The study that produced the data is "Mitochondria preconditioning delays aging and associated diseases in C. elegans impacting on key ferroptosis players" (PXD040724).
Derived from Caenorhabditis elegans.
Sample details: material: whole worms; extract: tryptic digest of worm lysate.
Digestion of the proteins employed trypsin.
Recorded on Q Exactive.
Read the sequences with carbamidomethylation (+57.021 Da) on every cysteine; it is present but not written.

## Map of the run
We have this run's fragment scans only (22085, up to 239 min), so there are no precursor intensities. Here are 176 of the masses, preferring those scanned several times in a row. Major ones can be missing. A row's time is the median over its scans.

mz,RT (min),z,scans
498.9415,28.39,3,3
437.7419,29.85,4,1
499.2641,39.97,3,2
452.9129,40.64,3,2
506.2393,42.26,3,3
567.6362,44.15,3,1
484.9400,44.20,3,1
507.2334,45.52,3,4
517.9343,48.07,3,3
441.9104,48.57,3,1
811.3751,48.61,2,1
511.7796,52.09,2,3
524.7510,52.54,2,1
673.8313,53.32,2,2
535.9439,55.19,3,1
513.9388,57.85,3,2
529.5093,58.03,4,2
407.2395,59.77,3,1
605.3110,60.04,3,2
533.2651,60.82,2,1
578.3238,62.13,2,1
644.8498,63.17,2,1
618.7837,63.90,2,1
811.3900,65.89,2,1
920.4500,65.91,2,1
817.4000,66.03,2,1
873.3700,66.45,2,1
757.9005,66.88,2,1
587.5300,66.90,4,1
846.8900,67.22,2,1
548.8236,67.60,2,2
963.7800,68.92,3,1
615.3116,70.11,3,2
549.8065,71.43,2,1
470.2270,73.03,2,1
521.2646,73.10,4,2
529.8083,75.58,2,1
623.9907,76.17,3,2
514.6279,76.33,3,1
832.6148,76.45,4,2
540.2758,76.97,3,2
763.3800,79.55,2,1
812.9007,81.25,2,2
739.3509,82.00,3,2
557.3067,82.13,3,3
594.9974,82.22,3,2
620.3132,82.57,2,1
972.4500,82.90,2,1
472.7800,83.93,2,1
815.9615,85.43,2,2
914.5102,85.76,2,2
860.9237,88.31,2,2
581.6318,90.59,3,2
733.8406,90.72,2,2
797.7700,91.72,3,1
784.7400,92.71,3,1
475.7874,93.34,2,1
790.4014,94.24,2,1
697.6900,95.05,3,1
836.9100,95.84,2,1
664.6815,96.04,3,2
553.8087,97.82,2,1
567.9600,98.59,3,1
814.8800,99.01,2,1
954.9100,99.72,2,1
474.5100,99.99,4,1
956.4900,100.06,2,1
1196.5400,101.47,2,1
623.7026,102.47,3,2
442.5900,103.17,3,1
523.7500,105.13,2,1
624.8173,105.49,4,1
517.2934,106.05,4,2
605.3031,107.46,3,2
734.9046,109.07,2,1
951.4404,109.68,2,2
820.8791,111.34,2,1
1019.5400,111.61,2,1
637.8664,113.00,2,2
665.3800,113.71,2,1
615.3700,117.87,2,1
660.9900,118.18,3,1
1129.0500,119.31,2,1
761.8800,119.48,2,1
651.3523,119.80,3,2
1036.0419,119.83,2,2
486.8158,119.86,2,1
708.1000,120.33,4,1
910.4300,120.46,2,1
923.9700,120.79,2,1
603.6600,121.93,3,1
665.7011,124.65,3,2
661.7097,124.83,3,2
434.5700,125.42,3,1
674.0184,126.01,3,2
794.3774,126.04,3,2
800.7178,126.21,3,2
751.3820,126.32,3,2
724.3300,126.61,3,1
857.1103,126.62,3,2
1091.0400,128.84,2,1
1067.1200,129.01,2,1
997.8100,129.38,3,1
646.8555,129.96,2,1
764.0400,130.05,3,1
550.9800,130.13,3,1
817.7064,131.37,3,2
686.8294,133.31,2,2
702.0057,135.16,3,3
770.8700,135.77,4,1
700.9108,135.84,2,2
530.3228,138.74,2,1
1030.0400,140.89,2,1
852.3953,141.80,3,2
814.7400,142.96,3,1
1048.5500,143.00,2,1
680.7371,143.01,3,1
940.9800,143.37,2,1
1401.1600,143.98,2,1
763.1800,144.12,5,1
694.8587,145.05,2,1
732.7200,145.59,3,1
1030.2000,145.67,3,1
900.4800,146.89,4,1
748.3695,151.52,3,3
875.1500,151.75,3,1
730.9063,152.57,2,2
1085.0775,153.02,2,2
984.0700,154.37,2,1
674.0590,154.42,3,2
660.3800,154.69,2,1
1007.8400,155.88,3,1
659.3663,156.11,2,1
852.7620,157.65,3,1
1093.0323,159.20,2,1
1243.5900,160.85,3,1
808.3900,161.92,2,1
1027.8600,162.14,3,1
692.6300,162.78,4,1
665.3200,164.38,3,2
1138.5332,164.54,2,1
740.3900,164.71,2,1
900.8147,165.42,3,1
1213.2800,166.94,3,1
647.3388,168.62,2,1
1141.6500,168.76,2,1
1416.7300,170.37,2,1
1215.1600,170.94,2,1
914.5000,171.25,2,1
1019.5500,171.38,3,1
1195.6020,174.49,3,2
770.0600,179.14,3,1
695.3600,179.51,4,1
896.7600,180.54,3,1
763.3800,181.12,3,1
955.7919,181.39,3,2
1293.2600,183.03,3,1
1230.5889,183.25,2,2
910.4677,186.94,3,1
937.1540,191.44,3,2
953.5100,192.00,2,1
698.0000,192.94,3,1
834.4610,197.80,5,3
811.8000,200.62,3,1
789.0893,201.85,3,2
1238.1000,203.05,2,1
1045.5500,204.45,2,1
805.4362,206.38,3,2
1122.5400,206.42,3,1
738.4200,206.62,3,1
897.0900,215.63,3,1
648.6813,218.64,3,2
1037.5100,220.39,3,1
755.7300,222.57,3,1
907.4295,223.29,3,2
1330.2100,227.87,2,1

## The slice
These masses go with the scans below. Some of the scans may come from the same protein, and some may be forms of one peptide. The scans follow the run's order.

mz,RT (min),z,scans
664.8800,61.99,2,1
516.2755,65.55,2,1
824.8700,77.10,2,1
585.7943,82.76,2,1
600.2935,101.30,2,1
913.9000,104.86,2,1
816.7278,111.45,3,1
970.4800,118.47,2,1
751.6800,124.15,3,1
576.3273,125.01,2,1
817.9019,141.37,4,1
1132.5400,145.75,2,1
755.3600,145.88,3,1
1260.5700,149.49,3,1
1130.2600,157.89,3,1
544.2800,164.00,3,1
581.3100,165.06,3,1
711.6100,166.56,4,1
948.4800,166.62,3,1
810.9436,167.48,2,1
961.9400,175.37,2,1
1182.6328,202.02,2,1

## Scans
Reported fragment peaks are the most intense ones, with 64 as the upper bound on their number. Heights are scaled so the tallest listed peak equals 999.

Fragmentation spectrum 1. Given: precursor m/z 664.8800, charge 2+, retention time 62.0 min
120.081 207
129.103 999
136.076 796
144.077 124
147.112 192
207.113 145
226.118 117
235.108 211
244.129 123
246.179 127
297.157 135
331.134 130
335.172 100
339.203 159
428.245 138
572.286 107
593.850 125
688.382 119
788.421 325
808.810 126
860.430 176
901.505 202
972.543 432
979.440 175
Assigned peaks:
129.103,y1-H2O
147.112,y1
226.118,b3-H2O
244.129,b3
339.203,b4-H2O
428.245,b5
788.421,y6
901.505,y7
972.543,y8
Candidate: AATLAILEENRK
Assignment confidence: confident, 99%
Source protein: Calponin-homology (CH) domain-containing protein (cpt-2, G5ECS9)

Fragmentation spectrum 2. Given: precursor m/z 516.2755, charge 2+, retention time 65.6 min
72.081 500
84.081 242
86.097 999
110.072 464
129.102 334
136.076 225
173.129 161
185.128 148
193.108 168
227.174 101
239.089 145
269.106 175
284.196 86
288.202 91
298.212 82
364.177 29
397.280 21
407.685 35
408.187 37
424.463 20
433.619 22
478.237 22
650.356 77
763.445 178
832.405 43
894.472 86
Assigned peaks:
86.097,imm. L/I
110.072,imm. H
269.106,b2
364.177,b3-H2O
650.356,y5
763.445,y6
894.472,y7
Candidate: HMLNTLFR
Assignment confidence: probable, 90%
Source protein: Protein irg-7 (irg-7, A0A131MBU3)

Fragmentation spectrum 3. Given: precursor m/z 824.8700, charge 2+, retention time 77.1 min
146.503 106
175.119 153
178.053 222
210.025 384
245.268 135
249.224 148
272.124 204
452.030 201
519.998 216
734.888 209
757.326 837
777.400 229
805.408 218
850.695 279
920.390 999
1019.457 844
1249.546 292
Assigned peaks:
175.119,y1
272.124,b3
757.326,y7
920.390,y8
1019.457,y9
1249.546,y11
Candidate: DGVQTEVYGSSGMYR
Assignment confidence: probable, 90%
Source protein: Protein irg-7 (irg-7, A0A131MBU3)

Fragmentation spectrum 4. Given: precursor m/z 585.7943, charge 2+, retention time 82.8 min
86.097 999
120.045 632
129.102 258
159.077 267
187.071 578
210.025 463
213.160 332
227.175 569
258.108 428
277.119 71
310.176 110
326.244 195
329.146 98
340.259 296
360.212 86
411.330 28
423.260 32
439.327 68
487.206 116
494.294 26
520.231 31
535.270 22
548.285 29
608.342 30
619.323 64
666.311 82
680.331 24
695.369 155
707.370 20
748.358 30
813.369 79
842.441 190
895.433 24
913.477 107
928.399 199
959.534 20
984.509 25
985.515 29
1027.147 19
Assigned peaks:
86.097,imm. L/I
129.102,y1-H2O
159.077,a2
187.071,b2
258.108,b3
310.176,y2
329.146,b4
423.260,y3
494.294,y4
608.342,y5
695.369,y6
842.441,y7
913.477,y8
984.509,y9
985.515,y9 M+1
Candidate: DAAAFSNALYK
Assignment confidence: confident, 99%
Source protein: Calponin-homology (CH) domain-containing protein (cpt-2, G5ECS9)

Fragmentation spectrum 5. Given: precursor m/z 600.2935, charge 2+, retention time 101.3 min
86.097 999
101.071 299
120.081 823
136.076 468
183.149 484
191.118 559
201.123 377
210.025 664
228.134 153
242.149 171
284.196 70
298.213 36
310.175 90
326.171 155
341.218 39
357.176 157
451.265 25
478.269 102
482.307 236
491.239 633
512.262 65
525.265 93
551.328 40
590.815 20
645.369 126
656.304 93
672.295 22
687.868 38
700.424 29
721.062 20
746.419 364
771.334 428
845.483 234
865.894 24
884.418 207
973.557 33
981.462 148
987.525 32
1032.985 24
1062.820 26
Assigned peaks:
86.097,imm. L/I
101.071,imm. Q
120.081,imm. F
136.076,imm. Y
191.118,a2
310.175,y2
326.171,internal-PLD
491.239,y8++
525.265,y4
656.304,y5
672.295,internal-PLDMSQ
771.334,y6
884.418,y7
981.462,y8
Candidate: AFPLDMSQYK
Assignment confidence: confident, 99%
Source protein: Calponin-homology (CH) domain-containing protein (cpt-2, G5ECS9)

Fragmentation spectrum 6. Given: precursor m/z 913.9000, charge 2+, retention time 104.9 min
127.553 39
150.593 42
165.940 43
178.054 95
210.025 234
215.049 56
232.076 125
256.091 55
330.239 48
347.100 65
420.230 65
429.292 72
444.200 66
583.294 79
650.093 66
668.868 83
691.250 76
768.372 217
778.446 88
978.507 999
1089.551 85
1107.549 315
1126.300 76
Assigned peaks:
232.076,b2
347.100,b3
420.230,y3
583.294,y4
768.372,y6
978.507,y8
1089.551,y9-H2O
1107.549,y9
Candidate: ACDEGWEPIGQYCIK isolated at M+1
Assignment confidence: confident, 99%
Source protein: Protein irg-7 (irg-7, A0A131MBU3)

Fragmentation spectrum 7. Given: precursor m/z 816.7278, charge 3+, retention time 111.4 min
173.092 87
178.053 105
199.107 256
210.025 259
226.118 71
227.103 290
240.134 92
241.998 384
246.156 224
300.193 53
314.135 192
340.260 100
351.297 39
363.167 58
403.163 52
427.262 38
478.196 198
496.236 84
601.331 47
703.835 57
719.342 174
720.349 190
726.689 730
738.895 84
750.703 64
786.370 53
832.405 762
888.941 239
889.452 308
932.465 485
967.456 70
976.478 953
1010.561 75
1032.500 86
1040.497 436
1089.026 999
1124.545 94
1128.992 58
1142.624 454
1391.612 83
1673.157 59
Assigned peaks:
173.092,a2
240.134,internal-AAP
246.156,y2
314.135,internal-PES
703.835,y12++
719.342,y6
832.405,y15++
888.941,y16++
932.465,y17++
967.456,y18-NH3++
1040.497,y19++
1089.026,y20++
1124.545,y21++
Candidate: EAAPESSIGSLTSLDRDSWAEAR
Assignment confidence: probable, 90%
Source protein: Calponin-homology (CH) domain-containing protein (cpt-2, G5ECS9)

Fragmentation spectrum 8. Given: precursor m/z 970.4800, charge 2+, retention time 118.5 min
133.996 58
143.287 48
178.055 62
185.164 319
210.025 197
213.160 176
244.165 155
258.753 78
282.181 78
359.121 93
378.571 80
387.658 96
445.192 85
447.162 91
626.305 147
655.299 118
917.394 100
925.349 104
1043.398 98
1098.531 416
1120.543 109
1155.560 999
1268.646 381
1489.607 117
Assigned peaks:
244.165,y2
359.121,internal-DEN
445.192,b4
626.305,y5
655.299,b6-NH3
1098.531,y9
1155.560,y10
1268.646,y11
Candidate: SLDENLLGPEVFHMNPK
Assignment confidence: probable, 90%
Source protein: Calponin-homology (CH) domain-containing protein (cpt-2, G5ECS9)

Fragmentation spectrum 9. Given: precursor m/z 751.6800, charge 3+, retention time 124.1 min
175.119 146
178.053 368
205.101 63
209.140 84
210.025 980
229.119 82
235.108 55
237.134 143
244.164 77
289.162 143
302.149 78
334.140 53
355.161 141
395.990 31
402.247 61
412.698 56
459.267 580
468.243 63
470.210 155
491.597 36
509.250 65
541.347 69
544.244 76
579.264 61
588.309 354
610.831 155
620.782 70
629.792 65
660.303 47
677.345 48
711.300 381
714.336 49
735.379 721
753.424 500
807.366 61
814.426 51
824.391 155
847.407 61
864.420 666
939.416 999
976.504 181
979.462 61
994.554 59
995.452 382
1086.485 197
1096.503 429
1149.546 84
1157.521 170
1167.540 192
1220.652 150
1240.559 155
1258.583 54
Assigned peaks:
175.119,y1
209.140,a2
229.119,internal-DL
237.134,b2
289.162,y2
334.140,internal-DFA
402.247,y3
412.698,b8++
459.267,y4
470.210,b9++
509.250,b5
579.264,b11++
588.309,y5
620.782,b12-H2O++
629.792,b12++
711.300,b7
735.379,y6
807.366,b8-NH3
824.391,b8
864.420,y7
939.416,b9
995.452,y8
1086.485,b10
1096.503,y9
1157.521,b11
1167.540,y10
1240.559,b12-H2O
Candidate: HVSANSDLDFATMEFEGLNR
Assignment confidence: confident, 99%
Source protein: Calponin-homology (CH) domain-containing protein (cpt-2, G5ECS9)

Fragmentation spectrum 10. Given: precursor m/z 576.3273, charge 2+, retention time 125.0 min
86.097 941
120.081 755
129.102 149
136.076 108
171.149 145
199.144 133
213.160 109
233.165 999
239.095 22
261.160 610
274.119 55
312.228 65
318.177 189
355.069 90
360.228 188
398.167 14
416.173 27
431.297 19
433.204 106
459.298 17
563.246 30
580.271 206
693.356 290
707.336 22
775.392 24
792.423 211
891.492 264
Assigned peaks:
86.097,imm. L/I
120.081,imm. F
129.102,y1-H2O
171.149,internal-VV-CO
199.144,internal-VV
213.160,internal-IV
233.165,a2
261.160,b2
312.228,internal-IVV
318.177,y3
360.228,b3
416.173,y4-NH3
433.204,y4
459.298,b4
563.246,y5-NH3
580.271,y5
693.356,y6
775.392,y7-NH3
792.423,y7
891.492,y8
Candidate: FIVVLFDNGK
Assignment confidence: confident, 99%
Source protein: Protein irg-7 (irg-7, A0A131MBU3)

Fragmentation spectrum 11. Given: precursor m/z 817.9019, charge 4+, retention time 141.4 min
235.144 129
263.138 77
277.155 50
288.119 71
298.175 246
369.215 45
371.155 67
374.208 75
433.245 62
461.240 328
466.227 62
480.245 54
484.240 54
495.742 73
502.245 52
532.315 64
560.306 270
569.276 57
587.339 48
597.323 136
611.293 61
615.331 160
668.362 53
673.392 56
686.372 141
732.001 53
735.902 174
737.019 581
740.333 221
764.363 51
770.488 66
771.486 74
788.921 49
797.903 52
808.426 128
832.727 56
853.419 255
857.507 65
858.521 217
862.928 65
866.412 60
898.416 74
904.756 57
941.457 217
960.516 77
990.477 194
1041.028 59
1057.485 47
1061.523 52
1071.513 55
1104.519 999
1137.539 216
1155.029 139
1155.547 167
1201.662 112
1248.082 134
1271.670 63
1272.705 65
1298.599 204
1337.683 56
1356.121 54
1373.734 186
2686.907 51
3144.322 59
Assigned peaks:
235.144,internal-YV-CO
263.138,internal-YV
277.155,internal-IY
288.119,internal-TDA
298.175,b3
374.208,internal-PIY
433.245,a4
461.240,b4
495.742,y7++
532.315,a5
560.306,b5
569.276,y8++
611.293,y4
673.392,b6
740.333,y5
797.903,y12++
853.419,y6
941.457,y15++
990.477,y7
1104.519,y18++
1137.539,y8
1248.082,y21++
1298.599,y22++
Candidate: SPIYVITDATPNDSAEKETVFHLESYWR
Assignment confidence: confident, 99%
Source protein: Protein irg-7 (irg-7, A0A131MBU3)

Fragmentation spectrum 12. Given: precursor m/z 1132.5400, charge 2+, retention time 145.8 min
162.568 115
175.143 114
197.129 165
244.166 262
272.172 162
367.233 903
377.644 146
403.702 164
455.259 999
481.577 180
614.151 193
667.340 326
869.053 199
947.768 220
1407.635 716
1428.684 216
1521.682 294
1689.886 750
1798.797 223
Assigned peaks:
197.129,b2
244.166,y2
367.233,b4
455.259,y4
667.340,y6
1407.635,y12
1521.682,y13
1798.797,y15
Candidate: VPVAVNYNPFMMYAPDPNPK
Assignment confidence: probable, 90%
Source protein: Calponin-homology (CH) domain-containing protein (cpt-2, G5ECS9)

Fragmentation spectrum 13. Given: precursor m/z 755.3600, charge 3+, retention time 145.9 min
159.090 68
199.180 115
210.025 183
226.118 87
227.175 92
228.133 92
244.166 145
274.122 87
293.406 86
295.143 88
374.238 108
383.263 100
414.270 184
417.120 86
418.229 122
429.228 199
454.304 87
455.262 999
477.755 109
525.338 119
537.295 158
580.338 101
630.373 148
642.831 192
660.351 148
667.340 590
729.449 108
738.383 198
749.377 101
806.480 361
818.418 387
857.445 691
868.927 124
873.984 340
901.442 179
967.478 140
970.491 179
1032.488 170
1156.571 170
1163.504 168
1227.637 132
Same neutral mass as scan 12, in a different charge state and at about the same time. Recurring here: scan 12's y2, y4 and y6.
Assigned peaks:
228.133,y4++
244.166,y2
455.262,y4
580.338,b6
667.340,y6
738.383,y7
749.377,precursor-H2O+++
857.445,b8
901.442,y8
1032.488,y9
1163.504,y10
Candidate: VPVAVNYNPFMMYAPDPNPK
Assignment confidence: probable, 90%
Source protein: Calponin-homology (CH) domain-containing protein (cpt-2, G5ECS9)

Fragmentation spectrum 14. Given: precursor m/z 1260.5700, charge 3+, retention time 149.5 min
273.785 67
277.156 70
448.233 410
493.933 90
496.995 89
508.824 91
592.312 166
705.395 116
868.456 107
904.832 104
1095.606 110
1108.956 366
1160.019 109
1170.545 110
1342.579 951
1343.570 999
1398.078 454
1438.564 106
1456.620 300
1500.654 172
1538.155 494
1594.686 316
Assigned peaks:
277.156,internal-IY
448.233,y4
592.312,b5
705.395,b6
868.456,b7
1108.956,y20++
1398.078,y26-H2O++
1456.620,y27++
1538.155,y28++
1594.686,y29++
Candidate: APIYFIYVQ[+0.9840]PSPADGCNSSPDNSAYRDMVDMAAR
Assignment confidence: possible, 60%
Source protein: Protein irg-7 (irg-7, A0A131MBU3), if the peptide is right

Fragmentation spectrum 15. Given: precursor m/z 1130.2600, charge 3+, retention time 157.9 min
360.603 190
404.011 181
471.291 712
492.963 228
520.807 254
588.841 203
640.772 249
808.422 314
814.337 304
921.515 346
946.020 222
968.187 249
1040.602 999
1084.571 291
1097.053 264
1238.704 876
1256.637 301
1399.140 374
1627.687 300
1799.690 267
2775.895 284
Assigned peaks:
520.807,y10++
808.422,b8
921.515,b9
1040.602,y10
1084.571,b10
1238.704,y12
Candidate: SGISNHVLIYLTTTTAFDTDPTPAAQTILAQK
Assignment confidence: possible, 60%
Source protein: Protein irg-7 (irg-7, A0A131MBU3), if the peptide is right

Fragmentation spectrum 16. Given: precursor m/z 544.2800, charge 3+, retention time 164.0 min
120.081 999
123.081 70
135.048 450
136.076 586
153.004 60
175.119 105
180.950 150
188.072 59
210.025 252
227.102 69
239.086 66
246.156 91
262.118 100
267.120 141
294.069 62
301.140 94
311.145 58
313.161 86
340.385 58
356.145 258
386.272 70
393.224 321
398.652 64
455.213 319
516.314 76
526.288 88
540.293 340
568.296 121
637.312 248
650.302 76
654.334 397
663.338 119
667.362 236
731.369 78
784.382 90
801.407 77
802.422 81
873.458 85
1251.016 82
Assigned peaks:
120.081,imm. F
136.076,imm. Y
175.119,y1
227.102,internal-PE
246.156,y2
262.118,internal-FN
356.145,internal-PEE
393.224,y3
455.213,b4
540.293,y4
568.296,internal-PEEVL
637.312,y5-NH3
654.334,y5
667.362,b6
784.382,y6-NH3
801.407,y6
Candidate: VPEEVLYFNFFAR
Assignment confidence: confident, 99%
Source protein: Protein irg-7 (irg-7, A0A131MBU3)

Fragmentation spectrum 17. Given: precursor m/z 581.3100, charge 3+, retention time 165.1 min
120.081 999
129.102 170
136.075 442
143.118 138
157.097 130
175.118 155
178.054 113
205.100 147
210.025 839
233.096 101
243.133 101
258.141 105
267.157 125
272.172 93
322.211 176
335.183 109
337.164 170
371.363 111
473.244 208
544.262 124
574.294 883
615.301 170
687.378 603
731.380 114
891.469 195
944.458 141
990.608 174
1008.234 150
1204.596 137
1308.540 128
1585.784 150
Assigned peaks:
120.081,imm. F
136.075,imm. Y
175.118,y1
205.100,a2
233.096,b2
243.133,internal-EL
272.172,y2
335.183,y6-H2O++
473.244,y4
574.294,b5
687.378,b6
891.469,y8
Candidate: TMELVLYGFLTSNPR isolated at M+1
Assignment confidence: confident, 99%
Source protein: Protein irg-7 (irg-7, A0A131MBU3)

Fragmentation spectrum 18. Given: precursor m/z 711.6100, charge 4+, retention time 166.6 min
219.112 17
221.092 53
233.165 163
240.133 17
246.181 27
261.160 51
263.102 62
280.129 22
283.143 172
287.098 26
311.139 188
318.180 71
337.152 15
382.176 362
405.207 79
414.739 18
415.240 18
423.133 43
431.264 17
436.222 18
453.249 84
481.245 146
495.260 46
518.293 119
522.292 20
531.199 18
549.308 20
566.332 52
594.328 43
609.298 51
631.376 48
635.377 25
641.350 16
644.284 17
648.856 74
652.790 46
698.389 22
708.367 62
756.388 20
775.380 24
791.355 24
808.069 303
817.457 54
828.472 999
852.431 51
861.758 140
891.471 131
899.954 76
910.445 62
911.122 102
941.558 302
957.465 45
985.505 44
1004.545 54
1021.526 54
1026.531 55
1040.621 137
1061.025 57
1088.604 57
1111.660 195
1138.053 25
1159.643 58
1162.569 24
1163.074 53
Assigned peaks:
233.165,a2
261.160,b2
318.180,y3
405.207,y4
518.293,y5
609.298,y17+++
631.376,y6
648.856,y12++
698.389,y13++
791.355,b7
817.457,y7
910.445,y25+++
1026.531,y19++
1088.604,y10
1159.643,y11
1163.074,b21++
Candidate: IFDDDGKLLDAEDVHASLAWILSNGK isolated at M+1
Assignment confidence: confident, 99%
Source protein: Calponin-homology (CH) domain-containing protein (cpt-2, G5ECS9)

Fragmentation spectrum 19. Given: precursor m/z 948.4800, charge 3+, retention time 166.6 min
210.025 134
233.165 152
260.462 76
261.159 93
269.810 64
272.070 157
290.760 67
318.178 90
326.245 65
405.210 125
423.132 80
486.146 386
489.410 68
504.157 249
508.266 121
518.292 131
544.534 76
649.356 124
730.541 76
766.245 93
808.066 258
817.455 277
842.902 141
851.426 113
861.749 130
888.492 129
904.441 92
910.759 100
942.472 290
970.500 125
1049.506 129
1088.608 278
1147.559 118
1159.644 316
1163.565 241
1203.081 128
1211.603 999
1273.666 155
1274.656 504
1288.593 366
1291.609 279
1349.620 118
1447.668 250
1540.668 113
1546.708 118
Assigned peaks:
233.165,a2
261.159,b2
318.178,y3
405.210,y4
518.292,y5
817.455,y7
888.492,y8
904.441,b8
942.472,precursor-NH3+++
1088.608,y10
1159.644,y11
1447.668,b13
Candidate: IFDDDGKLLDAEDVHASLAWILSNGK isolated at M+1
Assignment confidence: probable, 90%
Source protein: Calponin-homology (CH) domain-containing protein (cpt-2, G5ECS9)

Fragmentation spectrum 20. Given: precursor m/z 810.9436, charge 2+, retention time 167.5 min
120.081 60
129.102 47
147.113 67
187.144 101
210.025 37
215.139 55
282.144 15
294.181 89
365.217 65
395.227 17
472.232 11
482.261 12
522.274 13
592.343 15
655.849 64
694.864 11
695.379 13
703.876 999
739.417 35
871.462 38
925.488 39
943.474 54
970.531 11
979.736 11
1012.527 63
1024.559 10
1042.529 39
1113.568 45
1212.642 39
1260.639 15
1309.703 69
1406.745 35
Assigned peaks:
120.081,imm. F
129.102,y1-H2O
147.113,y1
187.144,a2
215.139,b2
282.144,internal-PPS
294.181,y2
365.217,y3
395.227,internal-LPPS
482.261,internal-PPSLS
592.343,y6
694.864,y13-H2O++
703.876,y13++
739.417,y7
925.488,y8
1012.527,y9
1212.642,y11
1309.703,y12
1406.745,y13
Candidate: TLPPSLSWFGAVAFK
Assignment confidence: confident, 99%
Source protein: Calponin-homology (CH) domain-containing protein (cpt-2, G5ECS9)

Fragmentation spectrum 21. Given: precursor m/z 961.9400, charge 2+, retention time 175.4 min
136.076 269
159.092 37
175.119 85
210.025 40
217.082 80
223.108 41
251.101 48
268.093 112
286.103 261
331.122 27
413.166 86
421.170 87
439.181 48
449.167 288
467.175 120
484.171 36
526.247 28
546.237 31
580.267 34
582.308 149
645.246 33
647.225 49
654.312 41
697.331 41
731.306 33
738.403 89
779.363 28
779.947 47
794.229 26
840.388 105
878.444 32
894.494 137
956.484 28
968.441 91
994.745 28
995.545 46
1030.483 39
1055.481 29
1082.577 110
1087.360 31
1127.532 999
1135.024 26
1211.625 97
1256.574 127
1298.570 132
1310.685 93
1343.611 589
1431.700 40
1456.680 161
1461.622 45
Assigned peaks:
136.076,imm. Y
159.092,imm. W
175.119,y1
217.082,b2
223.108,internal-SY-CO
251.101,internal-SY
286.103,b3-H2O
439.181,a4
449.167,b4-H2O
467.175,b4
546.237,internal-PWFD
580.267,b5
582.308,y4
697.331,y5
1030.483,y7
1127.532,y8
1256.574,y9
1343.611,y10
1456.680,y11
Candidate: DTSYISEPWFDMYLR
Assignment confidence: confident, 99%
Source protein: Calponin-homology (CH) domain-containing protein (cpt-2, G5ECS9)

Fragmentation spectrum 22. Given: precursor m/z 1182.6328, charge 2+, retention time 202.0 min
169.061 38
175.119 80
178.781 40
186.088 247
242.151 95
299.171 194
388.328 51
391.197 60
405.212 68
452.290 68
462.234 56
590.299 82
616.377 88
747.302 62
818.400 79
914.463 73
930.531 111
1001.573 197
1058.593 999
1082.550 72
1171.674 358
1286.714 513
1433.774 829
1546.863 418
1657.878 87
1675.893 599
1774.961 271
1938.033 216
Assigned peaks:
169.061,b2-NH3
175.119,y1
186.088,b2
242.151,internal-QL
299.171,b3
391.197,internal-QYV
405.212,internal-LQY
590.299,b5
616.377,y5
818.400,b7
914.463,b8-NH3
930.531,y8
1001.573,y9
1058.593,y10
1171.674,y11
1286.714,y12
1433.774,y13
1546.863,y14
1657.878,y15-H2O
1675.893,y15
1774.961,y16
1938.033,y17
Candidate: GQLQYVEIFDIGANSITNILR
Assignment confidence: confident, 99%
Source protein: Protein irg-7 (irg-7, A0A131MBU3)

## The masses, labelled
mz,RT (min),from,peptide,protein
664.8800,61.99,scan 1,AATLAILEENRK,cpt-2
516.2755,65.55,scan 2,HMLNTLFR,irg-7
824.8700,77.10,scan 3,DGVQTEVYGSSGMYR,irg-7
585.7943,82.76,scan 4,DAAAFSNALYK,cpt-2
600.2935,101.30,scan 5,AFPLDMSQYK,cpt-2
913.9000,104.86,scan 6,ACDEGWEPIGQYCIK isolated at M+1,irg-7
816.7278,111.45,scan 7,EAAPESSIGSLTSLDRDSWAEAR,cpt-2
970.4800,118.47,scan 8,SLDENLLGPEVFHMNPK,cpt-2
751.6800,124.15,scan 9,HVSANSDLDFATMEFEGLNR,cpt-2
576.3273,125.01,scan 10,FIVVLFDNGK,irg-7
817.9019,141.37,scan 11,SPIYVITDATPNDSAEKETVFHLESYWR,irg-7
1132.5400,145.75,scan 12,VPVAVNYNPFMMYAPDPNPK,cpt-2
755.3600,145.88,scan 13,VPVAVNYNPFMMYAPDPNPK,cpt-2
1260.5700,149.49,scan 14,APIYFIYVQ[+0.9840]PSPADGCNSSPDNSAYRDMVDMAAR (uncertain),"irg-7, if the peptide is right"
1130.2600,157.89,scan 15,SGISNHVLIYLTTTTAFDTDPTPAAQTILAQK (uncertain),"irg-7, if the peptide is right"
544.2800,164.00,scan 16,VPEEVLYFNFFAR,irg-7
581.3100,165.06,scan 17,TMELVLYGFLTSNPR isolated at M+1,irg-7
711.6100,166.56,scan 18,IFDDDGKLLDAEDVHASLAWILSNGK isolated at M+1,cpt-2
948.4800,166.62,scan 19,IFDDDGKLLDAEDVHASLAWILSNGK isolated at M+1,cpt-2
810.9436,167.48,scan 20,TLPPSLSWFGAVAFK,cpt-2
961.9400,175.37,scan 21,DTSYISEPWFDMYLR,cpt-2
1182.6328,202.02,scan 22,GQLQYVEIFDIGANSITNILR,irg-7

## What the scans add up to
- Scans 1, 4, 5, 7, 8, 9, 12, 13, 18, 19, 20 and 21: 10 peptides of Calponin-homology (CH) domain-containing protein (cpt-2, G5ECS9). These scans cover residues 101-115, 118-137, 158-174, 187-211, 249-297, 428-447, 505-516 and 623-633 of its 646 residues.
- Scans 2, 3, 6, 10, 11, 16, 17 and 22: 8 peptides of Protein irg-7 (irg-7, A0A131MBU3). These scans cover residues 462-471, 521-548, 603-610, 774-788, 804-816, 1044-1058, 1180-1194 and 1888-1908 of its 2217 residues. Scans 14 and 15 may belong here too.